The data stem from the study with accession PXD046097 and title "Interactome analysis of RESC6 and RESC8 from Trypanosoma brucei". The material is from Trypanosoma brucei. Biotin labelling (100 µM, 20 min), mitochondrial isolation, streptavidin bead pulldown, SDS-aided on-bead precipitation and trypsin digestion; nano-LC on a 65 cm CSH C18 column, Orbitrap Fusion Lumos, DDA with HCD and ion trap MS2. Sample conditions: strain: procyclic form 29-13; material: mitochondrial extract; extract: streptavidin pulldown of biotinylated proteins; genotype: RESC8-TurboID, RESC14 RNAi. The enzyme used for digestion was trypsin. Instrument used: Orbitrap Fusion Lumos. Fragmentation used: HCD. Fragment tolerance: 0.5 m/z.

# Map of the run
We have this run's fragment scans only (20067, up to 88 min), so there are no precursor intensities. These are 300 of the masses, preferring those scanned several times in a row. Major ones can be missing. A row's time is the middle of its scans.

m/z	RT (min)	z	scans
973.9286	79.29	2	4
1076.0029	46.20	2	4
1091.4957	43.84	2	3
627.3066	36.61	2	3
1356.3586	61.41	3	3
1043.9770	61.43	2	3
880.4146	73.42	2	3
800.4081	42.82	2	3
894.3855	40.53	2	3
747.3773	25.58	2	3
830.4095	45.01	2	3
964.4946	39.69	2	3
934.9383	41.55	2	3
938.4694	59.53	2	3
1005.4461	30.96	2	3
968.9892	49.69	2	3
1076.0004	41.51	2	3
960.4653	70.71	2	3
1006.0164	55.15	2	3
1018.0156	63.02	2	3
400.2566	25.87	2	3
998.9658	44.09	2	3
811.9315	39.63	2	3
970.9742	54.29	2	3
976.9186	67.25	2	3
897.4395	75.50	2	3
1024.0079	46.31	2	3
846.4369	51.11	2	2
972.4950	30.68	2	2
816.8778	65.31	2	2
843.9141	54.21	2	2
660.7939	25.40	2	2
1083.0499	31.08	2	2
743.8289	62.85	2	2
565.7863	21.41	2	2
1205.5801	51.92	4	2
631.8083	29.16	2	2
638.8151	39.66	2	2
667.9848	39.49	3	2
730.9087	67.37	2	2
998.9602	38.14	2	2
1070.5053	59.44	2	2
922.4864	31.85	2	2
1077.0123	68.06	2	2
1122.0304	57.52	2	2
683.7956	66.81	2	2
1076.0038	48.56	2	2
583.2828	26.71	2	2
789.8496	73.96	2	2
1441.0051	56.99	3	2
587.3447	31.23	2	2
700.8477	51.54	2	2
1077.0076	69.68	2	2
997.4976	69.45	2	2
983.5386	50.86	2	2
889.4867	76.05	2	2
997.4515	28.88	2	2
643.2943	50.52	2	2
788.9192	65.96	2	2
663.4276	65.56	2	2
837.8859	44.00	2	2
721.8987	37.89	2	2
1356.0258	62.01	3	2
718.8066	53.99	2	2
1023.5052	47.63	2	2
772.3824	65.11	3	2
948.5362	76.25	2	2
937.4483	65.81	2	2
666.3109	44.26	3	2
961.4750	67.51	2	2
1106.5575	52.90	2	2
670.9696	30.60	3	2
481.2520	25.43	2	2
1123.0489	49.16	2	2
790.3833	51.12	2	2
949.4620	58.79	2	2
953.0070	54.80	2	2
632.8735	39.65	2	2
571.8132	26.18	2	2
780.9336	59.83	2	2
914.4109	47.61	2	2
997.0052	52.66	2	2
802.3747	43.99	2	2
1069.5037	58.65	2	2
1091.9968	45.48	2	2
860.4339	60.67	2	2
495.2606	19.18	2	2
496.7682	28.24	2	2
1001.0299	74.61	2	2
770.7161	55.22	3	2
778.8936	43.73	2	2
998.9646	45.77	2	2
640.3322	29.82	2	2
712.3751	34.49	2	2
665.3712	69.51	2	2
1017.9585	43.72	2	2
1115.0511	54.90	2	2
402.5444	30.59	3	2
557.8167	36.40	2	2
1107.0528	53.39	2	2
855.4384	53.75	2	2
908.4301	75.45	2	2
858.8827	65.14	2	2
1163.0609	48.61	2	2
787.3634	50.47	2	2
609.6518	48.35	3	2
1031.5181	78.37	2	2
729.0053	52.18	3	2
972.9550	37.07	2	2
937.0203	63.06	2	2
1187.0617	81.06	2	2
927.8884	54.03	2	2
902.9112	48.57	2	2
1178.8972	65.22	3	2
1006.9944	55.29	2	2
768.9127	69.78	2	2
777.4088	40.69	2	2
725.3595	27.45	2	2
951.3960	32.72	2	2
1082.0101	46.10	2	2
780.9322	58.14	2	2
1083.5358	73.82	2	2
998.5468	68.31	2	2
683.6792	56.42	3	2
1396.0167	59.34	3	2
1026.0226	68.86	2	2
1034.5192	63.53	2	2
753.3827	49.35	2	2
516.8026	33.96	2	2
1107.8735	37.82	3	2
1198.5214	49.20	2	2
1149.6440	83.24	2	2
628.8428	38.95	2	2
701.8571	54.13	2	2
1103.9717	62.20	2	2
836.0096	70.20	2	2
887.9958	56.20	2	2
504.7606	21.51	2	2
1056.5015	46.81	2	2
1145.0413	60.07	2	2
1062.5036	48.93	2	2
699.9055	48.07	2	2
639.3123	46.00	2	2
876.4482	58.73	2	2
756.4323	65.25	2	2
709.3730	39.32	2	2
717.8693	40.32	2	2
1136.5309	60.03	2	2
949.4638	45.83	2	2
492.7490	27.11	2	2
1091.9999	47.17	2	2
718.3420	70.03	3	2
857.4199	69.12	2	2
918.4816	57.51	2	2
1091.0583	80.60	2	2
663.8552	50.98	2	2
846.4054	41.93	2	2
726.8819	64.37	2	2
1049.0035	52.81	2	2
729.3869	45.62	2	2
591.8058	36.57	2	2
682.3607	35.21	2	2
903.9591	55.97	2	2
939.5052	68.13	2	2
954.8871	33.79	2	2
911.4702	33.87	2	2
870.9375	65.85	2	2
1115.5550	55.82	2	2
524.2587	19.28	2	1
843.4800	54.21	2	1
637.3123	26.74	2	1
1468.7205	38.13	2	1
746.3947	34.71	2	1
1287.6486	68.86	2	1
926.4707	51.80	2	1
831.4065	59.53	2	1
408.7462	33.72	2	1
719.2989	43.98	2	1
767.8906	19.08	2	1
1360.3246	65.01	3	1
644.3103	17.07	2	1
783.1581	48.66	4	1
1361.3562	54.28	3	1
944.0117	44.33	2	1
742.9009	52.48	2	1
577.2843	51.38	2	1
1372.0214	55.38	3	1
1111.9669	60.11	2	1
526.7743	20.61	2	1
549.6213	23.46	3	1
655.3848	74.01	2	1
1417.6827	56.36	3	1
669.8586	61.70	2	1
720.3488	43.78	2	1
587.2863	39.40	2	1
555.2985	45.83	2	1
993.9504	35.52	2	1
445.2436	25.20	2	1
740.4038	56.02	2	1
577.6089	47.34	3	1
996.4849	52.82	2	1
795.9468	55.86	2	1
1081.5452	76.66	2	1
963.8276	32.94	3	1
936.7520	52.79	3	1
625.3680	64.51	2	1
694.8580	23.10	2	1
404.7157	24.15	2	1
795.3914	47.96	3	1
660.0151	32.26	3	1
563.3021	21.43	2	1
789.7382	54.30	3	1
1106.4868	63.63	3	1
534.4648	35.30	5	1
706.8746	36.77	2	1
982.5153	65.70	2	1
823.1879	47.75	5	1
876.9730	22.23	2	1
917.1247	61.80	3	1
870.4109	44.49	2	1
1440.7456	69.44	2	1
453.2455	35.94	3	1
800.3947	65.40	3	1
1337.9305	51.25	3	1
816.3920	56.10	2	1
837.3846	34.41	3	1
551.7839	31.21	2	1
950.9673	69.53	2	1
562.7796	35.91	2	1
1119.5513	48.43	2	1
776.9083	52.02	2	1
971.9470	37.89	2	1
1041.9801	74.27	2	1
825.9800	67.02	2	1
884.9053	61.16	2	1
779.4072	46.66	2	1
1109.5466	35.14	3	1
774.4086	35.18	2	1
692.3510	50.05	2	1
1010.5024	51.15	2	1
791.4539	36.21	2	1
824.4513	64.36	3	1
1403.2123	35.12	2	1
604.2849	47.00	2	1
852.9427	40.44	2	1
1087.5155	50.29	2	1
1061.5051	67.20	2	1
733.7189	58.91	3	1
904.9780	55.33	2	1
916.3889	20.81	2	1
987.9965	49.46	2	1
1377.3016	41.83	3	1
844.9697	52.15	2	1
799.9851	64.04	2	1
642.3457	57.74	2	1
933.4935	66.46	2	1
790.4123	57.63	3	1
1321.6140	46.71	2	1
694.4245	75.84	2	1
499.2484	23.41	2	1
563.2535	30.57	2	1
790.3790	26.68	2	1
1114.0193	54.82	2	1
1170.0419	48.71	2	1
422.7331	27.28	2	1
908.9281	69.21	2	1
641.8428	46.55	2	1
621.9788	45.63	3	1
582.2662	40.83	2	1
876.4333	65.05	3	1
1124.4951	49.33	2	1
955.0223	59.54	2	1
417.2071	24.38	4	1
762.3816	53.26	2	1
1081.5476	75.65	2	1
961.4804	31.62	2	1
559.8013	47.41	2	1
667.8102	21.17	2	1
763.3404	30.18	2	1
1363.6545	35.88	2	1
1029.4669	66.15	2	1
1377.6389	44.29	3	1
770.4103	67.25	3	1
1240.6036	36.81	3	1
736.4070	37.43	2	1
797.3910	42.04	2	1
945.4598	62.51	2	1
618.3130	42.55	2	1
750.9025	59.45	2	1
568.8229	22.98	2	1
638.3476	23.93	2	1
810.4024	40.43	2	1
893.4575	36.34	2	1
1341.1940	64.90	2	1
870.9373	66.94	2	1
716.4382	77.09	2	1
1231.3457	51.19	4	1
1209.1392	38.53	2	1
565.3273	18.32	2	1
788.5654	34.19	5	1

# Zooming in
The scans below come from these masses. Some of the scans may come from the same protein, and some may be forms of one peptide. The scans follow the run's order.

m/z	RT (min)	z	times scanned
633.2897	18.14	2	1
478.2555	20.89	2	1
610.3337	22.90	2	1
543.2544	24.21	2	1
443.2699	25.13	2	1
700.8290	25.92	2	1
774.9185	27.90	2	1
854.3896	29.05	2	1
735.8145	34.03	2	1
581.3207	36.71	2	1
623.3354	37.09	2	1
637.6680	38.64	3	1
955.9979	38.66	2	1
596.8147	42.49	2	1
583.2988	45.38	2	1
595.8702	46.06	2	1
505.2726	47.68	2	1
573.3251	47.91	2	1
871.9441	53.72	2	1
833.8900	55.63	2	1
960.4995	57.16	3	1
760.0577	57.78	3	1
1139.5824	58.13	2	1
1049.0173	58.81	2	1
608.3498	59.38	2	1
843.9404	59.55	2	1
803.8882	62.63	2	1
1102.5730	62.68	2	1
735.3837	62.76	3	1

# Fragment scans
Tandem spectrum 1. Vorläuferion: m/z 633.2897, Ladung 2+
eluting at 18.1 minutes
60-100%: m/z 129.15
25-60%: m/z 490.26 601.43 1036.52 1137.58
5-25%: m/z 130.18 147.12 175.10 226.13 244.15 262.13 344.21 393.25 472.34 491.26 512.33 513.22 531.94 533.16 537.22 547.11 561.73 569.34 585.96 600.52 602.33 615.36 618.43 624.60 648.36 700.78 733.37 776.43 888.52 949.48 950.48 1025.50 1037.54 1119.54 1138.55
Possible peptides:
- KTSTDDQPMDK (99%)
From: Uncharacterized protein (Tb05.26K5.220, Q57ZW9)
Annotation:
  129.15 y1-H2O
  147.12 y1
  244.15 y2-H2O
  262.13 y2
  393.25 y3
  472.34 y4-H2O
  490.26 y4
  491.26 y4 isotope
  569.34 y10²⁺
  601.43 y5-NH3
  602.33 y5-NH3 isotope
  618.43 y5
  624.60 prec-H2O²⁺
  648.36 b6
  733.37 y6
  776.43 b7
  949.48 y8
  1036.52 y9
  1037.54 y9 isotope
  1119.54 b10
  1137.58 y10
  1138.55 y10 isotope

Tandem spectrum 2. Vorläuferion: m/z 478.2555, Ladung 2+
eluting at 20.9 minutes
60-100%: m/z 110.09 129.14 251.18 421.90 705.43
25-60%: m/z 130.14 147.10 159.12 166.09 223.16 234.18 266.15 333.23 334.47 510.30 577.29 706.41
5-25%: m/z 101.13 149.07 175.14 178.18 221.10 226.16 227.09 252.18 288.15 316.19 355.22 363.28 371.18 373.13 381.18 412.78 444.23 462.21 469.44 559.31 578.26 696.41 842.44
Possible peptides:
- LHKDEWK (99%)
From: Dynein heavy chain, putative (Tb11.02.0760, Q386I6)
Annotation:
  110.09 immonium H
  129.14 y1-H2O
  147.10 y1
  159.12 immonium W
  223.16 a2
  251.18 b2
  316.19 y2-NH3
  333.23 y2
  421.90 y6²⁺
  444.23 y3-H2O
  462.21 y3
  469.44 prec-H2O²⁺
  559.31 y4-H2O
  577.29 y4
  578.26 y4 isotope
  705.43 y5
  706.41 y5 isotope
  842.44 y6

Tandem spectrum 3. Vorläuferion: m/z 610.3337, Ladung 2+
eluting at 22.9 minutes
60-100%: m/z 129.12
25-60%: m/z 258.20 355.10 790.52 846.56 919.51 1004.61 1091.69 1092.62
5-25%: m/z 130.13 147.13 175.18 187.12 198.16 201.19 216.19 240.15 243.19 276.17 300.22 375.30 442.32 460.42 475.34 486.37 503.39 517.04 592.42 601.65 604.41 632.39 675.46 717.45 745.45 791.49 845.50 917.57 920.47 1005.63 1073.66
Possible peptides:
- KSSATIEQVEK (99%)
From: Uncharacterized protein (Tb05.26K5.220, Q57ZW9)
Annotation:
  129.12 y1-H2O
  147.13 y1
  198.16 b2-H2O
  216.19 b2
  258.20 y2-H2O
  276.17 y2
  375.30 y3
  475.34 b5
  486.37 y4-NH3
  503.39 y4
  601.65 prec-H2O²⁺
  632.39 y5
  717.45 b7
  745.45 y6
  845.50 b8
  846.56 y7
  917.57 y8
  1004.61 y9
  1005.63 y9 isotope
  1073.66 b10
  1091.69 y10
  1092.62 y10 isotope

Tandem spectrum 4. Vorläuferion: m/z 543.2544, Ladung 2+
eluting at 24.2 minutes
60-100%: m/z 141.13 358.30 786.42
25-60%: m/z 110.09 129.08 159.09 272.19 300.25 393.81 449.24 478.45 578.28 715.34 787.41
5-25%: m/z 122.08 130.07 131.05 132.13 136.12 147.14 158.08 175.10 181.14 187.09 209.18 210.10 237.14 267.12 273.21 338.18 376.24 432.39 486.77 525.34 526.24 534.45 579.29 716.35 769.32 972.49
Possible peptides:
- LWAHEC(+57.02)NR (99%)
From: Dynein heavy chain, putative (Tb11.02.0760, Q386I6)
Annotation:
  110.09 immonium H
  158.08 y1-NH3
  159.09 immonium W
  175.10 y1
  272.19 a2
  300.25 b2
  358.30 y5²⁺
  393.81 y6²⁺
  432.39 y3-NH3
  449.24 y3
  486.77 y7²⁺
  534.45 prec-H2O²⁺
  578.28 y4
  579.29 y4 isotope
  715.34 y5
  716.35 y5 isotope
  769.32 y6-NH3
  786.42 y6
  787.41 y6 isotope
  972.49 y7

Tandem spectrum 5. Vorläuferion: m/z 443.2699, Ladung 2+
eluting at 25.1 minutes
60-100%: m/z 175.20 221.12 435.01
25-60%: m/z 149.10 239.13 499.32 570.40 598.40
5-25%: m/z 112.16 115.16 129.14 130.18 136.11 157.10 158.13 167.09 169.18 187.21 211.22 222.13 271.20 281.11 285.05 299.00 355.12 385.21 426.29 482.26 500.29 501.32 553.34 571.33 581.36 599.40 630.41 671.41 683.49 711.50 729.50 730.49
Possible peptides:
- RVENVLR (99%)
From: Dynein heavy chain, putative (Tb11.02.0760, Q386I6)
Annotation:
  129.14 a1
  157.10 y1-H2O
  158.13 y1-NH3
  175.20 y1
  239.13 b2-NH3
  271.20 y2-NH3
  385.21 b3
  482.26 b4-NH3
  499.32 b4
  500.29 b4 isotope
  501.32 y4
  581.36 b5-NH3
  598.40 b5
  599.40 b5 isotope
  630.41 y5
  683.49 a6
  711.50 b6
  729.50 y6
  730.49 y6 isotope

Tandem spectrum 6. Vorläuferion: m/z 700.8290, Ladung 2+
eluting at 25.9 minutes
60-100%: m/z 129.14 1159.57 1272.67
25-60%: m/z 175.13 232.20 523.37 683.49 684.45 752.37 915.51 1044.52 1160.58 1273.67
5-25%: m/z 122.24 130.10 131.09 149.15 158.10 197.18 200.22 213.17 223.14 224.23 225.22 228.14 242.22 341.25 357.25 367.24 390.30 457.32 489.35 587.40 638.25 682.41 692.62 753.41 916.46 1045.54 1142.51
Possible peptides:
- KLDEYNDNYAR (99%)
From: Dynein heavy chain, putative (Tb11.02.0760, Q386I6)
Annotation:
  158.10 y1-NH3
  175.13 y1
  224.23 b2-H2O
  228.14 y2-H2O
  242.22 b2
  357.25 b3
  523.37 y4
  638.25 y5
  752.37 y6
  753.41 y6 isotope
  915.51 y7
  916.46 y7 isotope
  1044.52 y8
  1045.54 y8 isotope
  1142.51 y9-NH3
  1159.57 y9
  1160.58 y9 isotope
  1272.67 y10
  1273.67 y10 isotope

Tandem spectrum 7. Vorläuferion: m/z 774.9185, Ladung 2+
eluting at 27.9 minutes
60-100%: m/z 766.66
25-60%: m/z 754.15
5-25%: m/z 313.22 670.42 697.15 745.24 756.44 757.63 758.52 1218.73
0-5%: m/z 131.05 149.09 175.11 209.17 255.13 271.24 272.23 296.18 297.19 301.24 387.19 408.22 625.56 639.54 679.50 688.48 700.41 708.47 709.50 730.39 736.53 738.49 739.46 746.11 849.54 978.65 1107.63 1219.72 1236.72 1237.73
Possible peptides:
- RREEEGLPGGPVPR (99%)
From: Uncharacterized protein (Tb05.26K5.220, Q57ZW9)
Annotation:
  175.11 y1
  255.13 y2-NH3
  272.23 y2
  296.18 b2-NH3
  313.22 b2
  679.50 y7
  697.15 y13²⁺
  700.41 b5
  757.63 b6
  758.52 b6 isotope
  849.54 y9
  978.65 y10
  1107.63 y11
  1218.73 y12-H2O
  1236.72 y12
  1237.73 y12 isotope

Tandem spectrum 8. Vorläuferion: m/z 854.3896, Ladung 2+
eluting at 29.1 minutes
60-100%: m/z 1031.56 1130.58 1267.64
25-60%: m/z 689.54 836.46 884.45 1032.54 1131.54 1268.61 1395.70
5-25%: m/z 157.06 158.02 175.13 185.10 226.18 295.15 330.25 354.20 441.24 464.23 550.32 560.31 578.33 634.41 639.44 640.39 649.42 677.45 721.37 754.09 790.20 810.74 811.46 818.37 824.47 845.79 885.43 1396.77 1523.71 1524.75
Possible peptides:
- SPQQHVFYQEC(+57.02)ER (99%)
From: Dynein heavy chain, putative (Tb11.02.0760, Q386I6)
Annotation:
  157.06 a2 or y1-H2O
  175.13 y1
  185.10 b2
  295.15 b3-H2O
  441.24 b4
  464.23 y3
  550.32 a5
  560.31 b5-H2O
  578.33 b5
  634.41 y9²⁺
  649.42 a6
  677.45 b6
  689.54 y10-H2O²⁺
  721.37 y5
  824.47 b7
  845.79 prec-H2O²⁺
  884.45 y6
  885.43 y6 isotope
  1031.56 y7
  1032.54 y7 isotope
  1130.58 y8
  1131.54 y8 isotope
  1267.64 y9
  1268.61 y9 isotope
  1395.70 y10
  1396.77 y10 isotope
  1523.71 y11
  1524.75 y11 isotope

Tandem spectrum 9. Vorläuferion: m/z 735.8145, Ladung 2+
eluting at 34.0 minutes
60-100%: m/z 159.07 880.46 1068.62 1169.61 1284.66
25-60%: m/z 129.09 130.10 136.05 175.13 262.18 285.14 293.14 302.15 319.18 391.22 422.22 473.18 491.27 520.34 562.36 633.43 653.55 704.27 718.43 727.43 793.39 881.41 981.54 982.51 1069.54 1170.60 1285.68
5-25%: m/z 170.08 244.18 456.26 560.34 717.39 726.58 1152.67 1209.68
Possible peptides:
- WDTSTSC(+57.02)IEESR (99%)
From: Dynein heavy chain, putative (Tb11.02.0760, Q386I6)
Annotation:
  175.13 y1
  244.18 y2-H2O
  262.18 y2
  302.15 b2
  391.22 y3
  491.27 y8²⁺
  520.34 y4
  633.43 y5
  793.39 y6
  880.46 y7
  881.41 y7 isotope
  981.54 y8
  982.51 y8 isotope
  1068.62 y9
  1069.54 y9 isotope
  1169.61 y10
  1170.60 y10 isotope
  1209.68 b10
  1284.66 y11
  1285.68 y11 isotope

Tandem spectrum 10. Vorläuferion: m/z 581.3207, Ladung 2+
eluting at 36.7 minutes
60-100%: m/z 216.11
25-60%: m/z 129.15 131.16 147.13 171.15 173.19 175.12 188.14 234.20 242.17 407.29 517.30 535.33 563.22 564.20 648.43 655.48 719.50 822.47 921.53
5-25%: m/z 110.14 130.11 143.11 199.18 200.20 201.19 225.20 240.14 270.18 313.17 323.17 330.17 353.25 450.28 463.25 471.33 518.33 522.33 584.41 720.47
Possible peptides:
- NTNIAIQM(+15.99)IK (99%)
From: Uncharacterized protein (Tb05.26K5.220, Q57ZW9)
Annotation:
  129.15 y1-H2O
  147.13 y1
  188.14 a2
  199.18 b2-NH3
  216.11 b2
  242.17 y2-H2O
  313.17 b3-NH3
  330.17 b3
  407.29 y3
  517.30 y4-H2O
  535.33 y4
  648.43 y5
  719.50 y6
  720.47 y6 isotope

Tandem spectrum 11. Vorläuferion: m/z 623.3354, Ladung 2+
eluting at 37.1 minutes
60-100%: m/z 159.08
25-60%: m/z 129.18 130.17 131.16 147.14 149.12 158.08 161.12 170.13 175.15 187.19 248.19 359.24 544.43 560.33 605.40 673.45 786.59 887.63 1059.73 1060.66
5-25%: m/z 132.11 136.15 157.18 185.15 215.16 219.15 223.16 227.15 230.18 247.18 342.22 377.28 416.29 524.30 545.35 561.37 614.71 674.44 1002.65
Possible peptides:
- WGDTIEQLRK (99%)
From: Dynein heavy chain, putative (Tb11.02.0760, Q386I6)
Annotation:
  129.18 y1-H2O
  147.14 y1
  227.15 b2-NH3
  342.22 b3-NH3
  359.24 b3
  416.29 y3
  544.43 y4
  614.71 prec-H2O²⁺
  673.45 y5
  674.44 y5 isotope
  786.59 y6
  887.63 y7
  1002.65 y8
  1059.73 y9
  1060.66 y9 isotope

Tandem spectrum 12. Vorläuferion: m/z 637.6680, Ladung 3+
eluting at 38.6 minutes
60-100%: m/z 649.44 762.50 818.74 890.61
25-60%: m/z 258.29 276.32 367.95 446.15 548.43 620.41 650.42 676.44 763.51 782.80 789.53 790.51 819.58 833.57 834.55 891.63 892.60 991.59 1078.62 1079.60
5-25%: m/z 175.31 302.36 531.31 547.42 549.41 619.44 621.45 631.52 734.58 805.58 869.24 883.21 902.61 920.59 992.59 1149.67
Possible peptides:
- IRYDTLASTTLERDEK (99%)
From: Uncharacterized protein (Tb05.26K5.220, Q57ZW9)
Annotation:
  258.29 y2-H2O
  276.32 y2
  446.15 y7²⁺
  531.31 b4-NH3
  547.42 y4
  548.43 b4
  549.41 b4 isotope
  649.44 b5
  650.42 b5 isotope
  676.44 y5
  734.58 a6
  762.50 b6
  763.51 b6 isotope
  789.53 y6
  790.51 y6 isotope
  805.58 a7
  818.74 b14²⁺
  833.57 b7
  834.55 b7 isotope
  883.21 b15²⁺
  890.61 y7
  891.63 y7 isotope
  902.61 b8-H2O
  920.59 b8
  991.59 y8
  992.59 y8 isotope
  1078.62 y9
  1079.60 y9 isotope
  1149.67 y10

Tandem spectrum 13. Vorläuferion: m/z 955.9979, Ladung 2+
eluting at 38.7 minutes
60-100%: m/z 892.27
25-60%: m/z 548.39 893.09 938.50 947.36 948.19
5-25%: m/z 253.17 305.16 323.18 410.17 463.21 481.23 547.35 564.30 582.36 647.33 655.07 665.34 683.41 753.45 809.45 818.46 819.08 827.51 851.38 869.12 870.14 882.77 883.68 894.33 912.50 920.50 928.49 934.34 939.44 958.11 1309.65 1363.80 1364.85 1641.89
The same neutral mass as scan 12, at another charge and at about the same time. Shared peaks include that scan's b4, b8, b14²⁺ and y4.
Possible peptides:
- IRYDTLASTTLERDEK (90%)
From: Uncharacterized protein (Tb05.26K5.220, Q57ZW9)
Annotation:
  253.17 b2-NH3
  547.35 y4
  548.39 b4
  818.46 b14²⁺
  920.50 b8
  947.36 prec-H2O²⁺
  1363.80 y12
  1641.89 y14

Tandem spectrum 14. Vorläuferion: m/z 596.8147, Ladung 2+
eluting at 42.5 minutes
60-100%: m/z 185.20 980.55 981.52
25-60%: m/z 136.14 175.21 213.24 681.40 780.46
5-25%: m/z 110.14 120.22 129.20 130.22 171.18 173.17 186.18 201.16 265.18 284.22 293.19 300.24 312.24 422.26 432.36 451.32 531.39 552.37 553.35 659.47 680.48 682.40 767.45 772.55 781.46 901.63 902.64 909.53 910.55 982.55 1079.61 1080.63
Possible peptides:
- IVAEVETFER (99%)
From: Dynein heavy chain, putative (Tb11.02.0760, Q386I6)
Annotation:
  120.22 immonium F
  175.21 y1
  185.20 a2
  213.24 b2
  284.22 b3
  451.32 y3
  531.39 y9-H2O²⁺
  552.37 y4
  553.35 y4 isotope
  681.40 y5
  682.40 y5 isotope
  780.46 y6
  781.46 y6 isotope
  909.53 y7
  910.55 y7 isotope
  980.55 y8
  981.52 y8 isotope
  1079.61 y9
  1080.63 y9 isotope

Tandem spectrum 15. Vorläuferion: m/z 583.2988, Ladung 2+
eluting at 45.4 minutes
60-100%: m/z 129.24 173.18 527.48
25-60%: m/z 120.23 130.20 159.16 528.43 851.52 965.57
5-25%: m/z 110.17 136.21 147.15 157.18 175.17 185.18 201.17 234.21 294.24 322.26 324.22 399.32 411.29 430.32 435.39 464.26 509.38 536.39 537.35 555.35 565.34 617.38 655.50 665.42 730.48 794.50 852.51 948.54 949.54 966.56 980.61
Possible peptides:
- SLNGEETLFR (99%)
From: Dynein heavy chain, putative (Tb11.02.0760, Q386I6)
Annotation:
  120.23 immonium F
  157.18 y1-H2O
  173.18 a2
  175.17 y1
  201.17 b2
  322.26 y2
  435.39 y3
  536.39 y4
  665.42 y5
  794.50 y6
  851.52 y7
  852.51 y7 isotope
  948.54 y8-NH3
  949.54 y8-NH3 isotope
  965.57 y8
  966.56 y8 isotope

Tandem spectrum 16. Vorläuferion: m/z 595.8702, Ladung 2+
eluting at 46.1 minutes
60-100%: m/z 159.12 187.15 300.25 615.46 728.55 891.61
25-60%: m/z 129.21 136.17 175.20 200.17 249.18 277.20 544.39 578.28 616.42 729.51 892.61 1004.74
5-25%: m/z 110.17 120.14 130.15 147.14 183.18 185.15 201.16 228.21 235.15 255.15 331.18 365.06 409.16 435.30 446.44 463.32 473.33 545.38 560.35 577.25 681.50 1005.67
Possible peptides:
- SVLYIAGALKR (99%)
From: Dynein heavy chain, putative (Tb11.02.0760, Q386I6)
Annotation:
  136.17 immonium Y
  159.12 a2
  175.20 y1
  187.15 b2
  300.25 b3
  365.06 y7²⁺
  435.30 a4
  446.44 y8²⁺
  463.32 b4
  544.39 y5
  545.38 y5 isotope
  615.46 y6
  616.42 y6 isotope
  728.55 y7
  729.51 y7 isotope
  891.61 y8
  892.61 y8 isotope
  1004.74 y9
  1005.67 y9 isotope

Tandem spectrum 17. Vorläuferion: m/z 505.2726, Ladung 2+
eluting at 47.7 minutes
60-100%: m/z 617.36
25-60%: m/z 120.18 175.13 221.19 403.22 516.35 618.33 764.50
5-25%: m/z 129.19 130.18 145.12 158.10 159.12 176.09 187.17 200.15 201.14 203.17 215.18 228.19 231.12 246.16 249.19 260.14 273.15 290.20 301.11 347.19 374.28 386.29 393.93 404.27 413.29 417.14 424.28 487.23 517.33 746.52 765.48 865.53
Possible peptides:
- SGTFTILDR (99%)
From: Dynein heavy chain, putative (Tb11.02.0760, Q386I6)
Annotation:
  120.18 immonium F
  145.12 b2
  158.10 y1-NH3
  175.13 y1
  228.19 b3-H2O
  246.16 b3
  273.15 y2-NH3
  290.20 y2
  386.29 y3-NH3
  403.22 y3
  404.27 y3 isotope
  424.28 y7-H2O²⁺
  516.35 y4
  517.33 y4 isotope
  617.36 y5
  618.33 y5 isotope
  746.52 y6-H2O
  764.50 y6
  765.48 y6 isotope
  865.53 y7

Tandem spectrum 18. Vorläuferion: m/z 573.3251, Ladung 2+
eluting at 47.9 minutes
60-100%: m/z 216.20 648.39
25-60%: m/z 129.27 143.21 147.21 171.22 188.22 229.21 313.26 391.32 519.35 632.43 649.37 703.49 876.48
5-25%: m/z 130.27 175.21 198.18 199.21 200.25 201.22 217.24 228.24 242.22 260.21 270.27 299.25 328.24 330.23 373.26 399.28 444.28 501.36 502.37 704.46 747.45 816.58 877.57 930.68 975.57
Compared with scan 10, the neutral mass is about 15.99 Da lighter. Shared peaks include scan 10's b2, b3 and y1. Moved by the same mass: scan 10's y3 to 391.32, y4 to 519.35, y5 to 632.43, y6 to 703.49.
Possible peptides:
- NTNIAIQMIK (99%)
From: Uncharacterized protein (Tb05.26K5.220, Q57ZW9)
Annotation:
  147.21 y1
  188.22 a2
  198.18 b2-H2O
  199.21 b2-NH3
  216.20 b2
  242.22 y2-H2O
  260.21 y2
  313.26 b3-NH3
  330.23 b3
  373.26 y3-H2O
  391.32 y3
  501.36 y4-H2O
  502.37 y4-NH3
  519.35 y4
  632.43 y5
  703.49 y6
  704.46 y6 isotope
  816.58 y7
  930.68 y8

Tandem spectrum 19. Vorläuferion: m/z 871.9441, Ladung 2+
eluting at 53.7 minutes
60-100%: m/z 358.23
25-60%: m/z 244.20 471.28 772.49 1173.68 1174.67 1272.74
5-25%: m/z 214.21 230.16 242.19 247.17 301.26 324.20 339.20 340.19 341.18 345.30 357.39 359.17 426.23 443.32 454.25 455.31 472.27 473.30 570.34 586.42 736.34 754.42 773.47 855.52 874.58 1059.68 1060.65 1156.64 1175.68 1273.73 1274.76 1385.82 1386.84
Possible peptides:
- NDQLVNWTGELQTPK (99%)
From: Dynein heavy chain, putative (Tb11.02.0760, Q386I6)
Annotation:
  230.16 b2
  244.20 y2
  340.19 b3-H2O
  341.18 b3-NH3
  345.30 y3
  358.23 b3
  359.17 b3 isotope
  443.32 a4
  454.25 b4-NH3
  471.28 b4
  472.27 b4 isotope
  473.30 y4
  570.34 b5
  586.42 y5
  754.42 y7-H2O
  772.49 y7
  773.47 y7 isotope
  855.52 y8-H2O
  1059.68 y9
  1060.65 y9 isotope
  1156.64 y10-NH3
  1173.68 y10
  1174.67 y10 isotope
  1272.74 y11
  1273.73 y11 isotope
  1385.82 y12
  1386.84 y12 isotope

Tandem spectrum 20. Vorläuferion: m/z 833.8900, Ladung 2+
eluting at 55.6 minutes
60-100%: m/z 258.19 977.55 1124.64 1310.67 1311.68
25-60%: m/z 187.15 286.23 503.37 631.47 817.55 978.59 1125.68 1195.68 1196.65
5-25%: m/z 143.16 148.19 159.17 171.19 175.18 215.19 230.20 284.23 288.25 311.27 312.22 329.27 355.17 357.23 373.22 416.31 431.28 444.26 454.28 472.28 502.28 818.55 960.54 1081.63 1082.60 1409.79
Possible peptides:
- ADAVDAFC(+57.02)WQSQLR (99%)
From: Dynein heavy chain, putative (Tb11.02.0760, Q386I6)
Annotation:
  175.18 y1
  187.15 b2
  230.20 a3
  258.19 b3
  288.25 y2
  329.27 a4
  357.23 b4
  416.31 y3
  444.26 a5
  454.28 b5-H2O
  472.28 b5
  503.37 y4
  631.47 y5
  817.55 y6
  818.55 y6 isotope
  960.54 y7-NH3
  977.55 y7
  978.59 y7 isotope
  1124.64 y8
  1125.68 y8 isotope
  1195.68 y9
  1196.65 y9 isotope
  1310.67 y10
  1311.68 y10 isotope
  1409.79 y11

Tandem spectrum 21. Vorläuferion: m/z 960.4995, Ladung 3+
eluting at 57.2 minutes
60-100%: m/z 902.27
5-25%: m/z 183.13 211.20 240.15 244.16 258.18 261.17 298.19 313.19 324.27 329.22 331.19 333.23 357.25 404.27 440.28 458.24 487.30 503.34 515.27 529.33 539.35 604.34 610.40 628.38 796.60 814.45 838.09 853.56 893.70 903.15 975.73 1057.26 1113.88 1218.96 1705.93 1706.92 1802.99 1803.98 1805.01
Possible peptides:
- ISGVSPLLYFPPTTTSTTNREDQINK (90%)
From: Uncharacterized protein (Tb05.26K5.220, Q57ZW9)
Annotation:
  183.13 b2-H2O
  240.15 b3-H2O
  244.16 y2-NH3
  258.18 b3
  261.17 y2
  329.22 a4
  503.34 y13³⁺
  539.35 b10²⁺
  853.56 y15²⁺
  902.27 y16²⁺
  975.73 y17²⁺
  1057.26 y18²⁺
  1113.88 y19²⁺
  1218.96 y21²⁺
  1705.93 y15
  1706.92 y15 isotope
  1802.99 y16
  1803.98 y16 isotope

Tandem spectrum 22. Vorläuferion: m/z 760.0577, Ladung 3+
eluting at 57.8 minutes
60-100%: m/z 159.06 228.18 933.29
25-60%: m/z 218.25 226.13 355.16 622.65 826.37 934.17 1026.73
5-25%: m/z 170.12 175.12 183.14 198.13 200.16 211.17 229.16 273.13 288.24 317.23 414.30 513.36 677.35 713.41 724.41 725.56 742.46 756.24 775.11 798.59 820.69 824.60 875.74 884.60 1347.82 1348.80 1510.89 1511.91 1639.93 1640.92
Possible peptides:
- INWPQEYSSFIDREPVVAK (99%)
From: Uncharacterized protein (Tb05.26K5.220, Q57ZW9)
Annotation:
  159.06 immonium W
  200.16 a2 or y2-H2O
  211.17 b2-NH3
  218.25 y2
  228.18 b2
  317.23 y3
  414.30 b3
  513.36 y5
  622.65 y16³⁺ or y11-NH3²⁺
  756.24 y13²⁺
  798.59 y7
  820.69 y14²⁺
  875.74 y15-H2O²⁺
  884.60 y15²⁺
  933.29 y16²⁺
  1026.73 y9
  1347.82 y12
  1510.89 y13
  1511.91 y13 isotope
  1639.93 y14
  1640.92 y14 isotope

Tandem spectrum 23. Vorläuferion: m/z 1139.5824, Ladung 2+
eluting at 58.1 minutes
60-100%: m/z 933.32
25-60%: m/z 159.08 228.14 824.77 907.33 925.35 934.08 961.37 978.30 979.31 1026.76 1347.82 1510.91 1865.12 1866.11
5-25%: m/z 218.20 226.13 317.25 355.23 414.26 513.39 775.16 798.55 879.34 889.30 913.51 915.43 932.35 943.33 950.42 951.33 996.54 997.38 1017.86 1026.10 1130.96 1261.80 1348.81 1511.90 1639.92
Same neutral mass as scan 22, in a different charge state and at about the same time. Recurring here: scan 22's y3, y5, y7, y9, y12, y13, y14 and y16²⁺.
Possible peptides:
- INWPQEYSSFIDREPVVAK (99%)
From: Uncharacterized protein (Tb05.26K5.220, Q57ZW9)
Annotation:
  159.08 immonium W
  218.20 y2
  228.14 b2
  317.25 y3
  414.26 b3
  513.39 y5
  798.55 y7
  913.51 b7-H2O or y8
  933.32 y16²⁺
  1026.10 y17²⁺
  1026.76 y9
  1130.96 prec-H2O²⁺
  1347.82 y12
  1348.81 y12 isotope
  1510.91 y13
  1511.90 y13 isotope
  1639.92 y14
  1865.12 y16
  1866.11 y16 isotope

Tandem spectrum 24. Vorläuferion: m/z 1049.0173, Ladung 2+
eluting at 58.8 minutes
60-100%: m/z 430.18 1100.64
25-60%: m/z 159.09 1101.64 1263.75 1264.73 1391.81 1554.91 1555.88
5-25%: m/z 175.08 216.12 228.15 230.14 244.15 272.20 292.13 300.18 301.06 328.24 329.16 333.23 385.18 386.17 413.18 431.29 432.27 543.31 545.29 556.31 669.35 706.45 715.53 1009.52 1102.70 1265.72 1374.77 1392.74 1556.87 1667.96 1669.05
Possible peptides:
- NEWIYQYPC(+57.02)QAVIVASR (99%)
From: Dynein heavy chain, putative (Tb11.02.0760, Q386I6)
Annotation:
  159.09 immonium W
  175.08 y1
  216.12 a2
  244.15 b2
  333.23 y3
  413.18 b3-NH3
  430.18 b3
  431.29 b3 isotope
  432.27 y4
  543.31 b4
  545.29 y5
  706.45 b5
  715.53 y7
  1100.64 y10
  1101.64 y10 isotope
  1263.75 y11
  1264.73 y11 isotope
  1374.77 y12-NH3
  1391.81 y12
  1392.74 y12 isotope
  1554.91 y13
  1555.88 y13 isotope
  1667.96 y14
  1669.05 y14 isotope

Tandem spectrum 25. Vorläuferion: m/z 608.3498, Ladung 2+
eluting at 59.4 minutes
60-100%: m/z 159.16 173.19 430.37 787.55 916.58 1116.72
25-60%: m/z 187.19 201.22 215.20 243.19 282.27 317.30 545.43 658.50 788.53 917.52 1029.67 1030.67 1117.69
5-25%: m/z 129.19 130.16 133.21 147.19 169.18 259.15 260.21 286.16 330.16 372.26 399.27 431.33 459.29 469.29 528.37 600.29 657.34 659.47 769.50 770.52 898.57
Possible peptides:
- VSLEELDLGLK (99%)
From: Dynein heavy chain, putative (Tb11.02.0760, Q386I6)
Annotation:
  129.19 y1-H2O
  130.16 y1-NH3
  147.19 y1
  159.16 a2
  169.18 b2-H2O
  187.19 b2
  260.21 y2
  282.27 b3-H2O
  317.30 y3
  430.37 y4
  431.33 y4 isotope
  528.37 y5-NH3
  545.43 y5
  658.50 y6
  659.47 y6 isotope
  769.50 y7-H2O
  787.55 y7
  788.53 y7 isotope
  898.57 y8-H2O
  916.58 y8
  917.52 y8 isotope
  1029.67 y9
  1030.67 y9 isotope
  1116.72 y10
  1117.69 y10 isotope

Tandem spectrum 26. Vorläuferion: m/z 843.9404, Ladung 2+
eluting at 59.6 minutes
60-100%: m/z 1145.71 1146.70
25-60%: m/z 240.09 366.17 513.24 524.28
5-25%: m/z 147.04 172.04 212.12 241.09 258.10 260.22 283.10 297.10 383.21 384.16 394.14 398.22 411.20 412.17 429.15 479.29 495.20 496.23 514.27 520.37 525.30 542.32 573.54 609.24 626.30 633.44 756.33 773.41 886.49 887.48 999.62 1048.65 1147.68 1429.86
Possible peptides:
- EQGNLPGENDIFILK (99%)
From: Dynein heavy chain, putative (Tb11.02.0760, Q386I6)
Annotation:
  147.04 y1
  240.09 b2-H2O
  258.10 b2
  260.22 y2
  297.10 b3-H2O
  411.20 b4-H2O
  429.15 b4
  520.37 y4
  524.28 b5-H2O
  542.32 b5
  573.54 y10²⁺
  633.44 y5
  1048.65 y9
  1145.71 y10
  1146.70 y10 isotope
  1429.86 y13

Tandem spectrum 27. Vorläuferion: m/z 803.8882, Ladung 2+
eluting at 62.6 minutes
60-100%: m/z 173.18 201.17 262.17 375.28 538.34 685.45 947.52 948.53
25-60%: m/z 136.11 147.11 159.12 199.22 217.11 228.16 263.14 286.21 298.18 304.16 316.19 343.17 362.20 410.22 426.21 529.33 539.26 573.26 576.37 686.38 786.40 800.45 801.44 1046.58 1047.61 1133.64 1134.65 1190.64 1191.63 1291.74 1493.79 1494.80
Possible peptides:
- ISDTGSVFDFYIDK (99%)
From: Dynein heavy chain, putative (Tb11.02.0760, Q386I6)
Annotation:
  136.11 immonium Y
  147.11 y1
  173.18 a2
  201.17 b2
  262.17 y2
  298.18 b3-H2O
  316.19 b3
  375.28 y3
  538.34 y4
  685.45 y5
  800.45 y6
  801.44 y6 isotope
  947.52 y7
  948.53 y7 isotope
  1046.58 y8
  1047.61 y8 isotope
  1133.64 y9
  1190.64 y10
  1191.63 y10 isotope
  1291.74 y11
  1493.79 y13
  1494.80 y13 isotope

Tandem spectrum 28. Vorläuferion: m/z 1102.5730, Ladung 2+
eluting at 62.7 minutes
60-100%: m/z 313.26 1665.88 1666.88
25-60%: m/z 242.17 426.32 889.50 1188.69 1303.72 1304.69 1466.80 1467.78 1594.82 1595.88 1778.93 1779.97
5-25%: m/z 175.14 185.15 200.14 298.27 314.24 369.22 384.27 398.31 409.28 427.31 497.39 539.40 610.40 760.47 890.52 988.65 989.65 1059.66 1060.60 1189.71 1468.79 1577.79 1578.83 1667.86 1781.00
Possible peptides:
- LQALIAQYDEAVESANAIER (99%)
From: Dynein heavy chain, putative (Tb11.02.0760, Q386I6)
Annotation:
  175.14 y1
  242.17 b2
  313.26 b3
  398.31 a4
  409.28 b4-NH3
  426.32 b4
  427.31 b4 isotope
  539.40 b5
  610.40 b6
  760.47 y7
  889.50 y8
  890.52 y8 isotope
  988.65 y9 or a9
  1059.66 y10
  1060.60 y10 isotope
  1188.69 y11
  1189.71 y11 isotope
  1303.72 y12
  1304.69 y12 isotope
  1466.80 y13
  1467.78 y13 isotope
  1577.79 y14-NH3
  1578.83 y14-NH3 isotope
  1594.82 y14
  1595.88 y14 isotope
  1665.88 y15
  1666.88 y15 isotope
  1778.93 y16
  1779.97 y16 isotope

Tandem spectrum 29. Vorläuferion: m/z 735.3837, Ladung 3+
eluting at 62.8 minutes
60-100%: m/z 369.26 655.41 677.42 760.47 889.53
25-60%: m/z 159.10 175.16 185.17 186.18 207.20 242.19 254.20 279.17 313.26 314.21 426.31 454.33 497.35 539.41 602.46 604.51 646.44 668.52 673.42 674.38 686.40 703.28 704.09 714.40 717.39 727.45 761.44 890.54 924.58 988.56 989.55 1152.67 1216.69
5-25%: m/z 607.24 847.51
Same neutral mass as scan 28, in a different charge state and at about the same time. The peaks in common include scan 28's b2, b3, b4, b5, y1, y7 and y8.
Possible peptides:
- LQALIAQYDEAVESANAIER (99%)
From: Dynein heavy chain, putative (Tb11.02.0760, Q386I6)
Annotation:
  175.16 y1
  242.19 b2
  313.26 b3
  426.31 b4
  539.41 b5
  602.46 y5
  655.41 y6-H2O
  673.42 y6
  760.47 y7
  761.44 y7 isotope
  889.53 y8
  890.54 y8 isotope
  988.56 y9
  989.55 y9 isotope
  1216.69 b11

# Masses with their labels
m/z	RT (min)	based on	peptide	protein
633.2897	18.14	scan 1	KTSTDDQPMDK	Tb05.26K5.220
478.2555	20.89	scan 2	LHKDEWK	Dynein heavy chain, putative (Q386I6)
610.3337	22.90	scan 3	KSSATIEQVEK	Tb05.26K5.220
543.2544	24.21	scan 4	LWAHEC(+57.02)NR	Dynein heavy chain, putative (Q386I6)
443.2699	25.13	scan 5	RVENVLR	Dynein heavy chain, putative (Q386I6)
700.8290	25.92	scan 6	KLDEYNDNYAR	Dynein heavy chain, putative (Q386I6)
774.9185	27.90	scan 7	RREEEGLPGGPVPR	Tb05.26K5.220
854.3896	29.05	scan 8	SPQQHVFYQEC(+57.02)ER	Dynein heavy chain, putative (Q386I6)
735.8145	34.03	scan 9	WDTSTSC(+57.02)IEESR	Dynein heavy chain, putative (Q386I6)
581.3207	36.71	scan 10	NTNIAIQM(+15.99)IK	Tb05.26K5.220
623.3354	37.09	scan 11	WGDTIEQLRK	Dynein heavy chain, putative (Q386I6)
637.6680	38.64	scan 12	IRYDTLASTTLERDEK	Tb05.26K5.220
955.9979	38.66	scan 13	IRYDTLASTTLERDEK	Tb05.26K5.220
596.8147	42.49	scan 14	IVAEVETFER	Dynein heavy chain, putative (Q386I6)
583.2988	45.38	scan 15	SLNGEETLFR	Dynein heavy chain, putative (Q386I6)
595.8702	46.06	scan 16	SVLYIAGALKR	Dynein heavy chain, putative (Q386I6)
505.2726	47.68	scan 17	SGTFTILDR	Dynein heavy chain, putative (Q386I6)
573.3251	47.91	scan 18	NTNIAIQMIK	Tb05.26K5.220
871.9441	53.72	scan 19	NDQLVNWTGELQTPK	Dynein heavy chain, putative (Q386I6)
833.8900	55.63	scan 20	ADAVDAFC(+57.02)WQSQLR	Dynein heavy chain, putative (Q386I6)
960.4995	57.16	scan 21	ISGVSPLLYFPPTTTSTTNREDQINK	Tb05.26K5.220
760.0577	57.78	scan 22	INWPQEYSSFIDREPVVAK	Tb05.26K5.220
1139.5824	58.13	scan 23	INWPQEYSSFIDREPVVAK	Tb05.26K5.220
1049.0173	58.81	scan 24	NEWIYQYPC(+57.02)QAVIVASR	Dynein heavy chain, putative (Q386I6)
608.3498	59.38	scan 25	VSLEELDLGLK	Dynein heavy chain, putative (Q386I6)
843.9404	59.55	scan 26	EQGNLPGENDIFILK	Dynein heavy chain, putative (Q386I6)
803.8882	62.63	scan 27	ISDTGSVFDFYIDK	Dynein heavy chain, putative (Q386I6)
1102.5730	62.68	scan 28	LQALIAQYDEAVESANAIER	Dynein heavy chain, putative (Q386I6)
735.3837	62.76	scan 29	LQALIAQYDEAVESANAIER	Dynein heavy chain, putative (Q386I6)

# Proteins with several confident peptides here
- Scans 1, 3, 7, 10, 12, 13, 18, 21, 22 and 23: 7 peptides of Uncharacterized protein (Tb05.26K5.220, Q57ZW9). These scans cover residues 17-52, 65-75, 89-99, 159-191 and 193-208 of its 370 residues.
- Scans 2, 4, 5, 6, 8, 9, 11, 14, 15, 16, 17, 19, 20, 24, 25, 26, 27, 28 and 29: 18 peptides of Dynein heavy chain, putative (Tb11.02.0760, Q386I6). These scans cover residues 1758-1774, 1848-1861, 2098-2108, 2170-2184, 2222-2228, 2472-2485, 2562-2571, 2665-2673, 2773-2780, 2852-2862, 3205-3214, 3389-3408, 3434-3443, 3803-3809, 4419-4431, 4441-4451, 4498-4512 and 4578-4589 of its 4658 residues.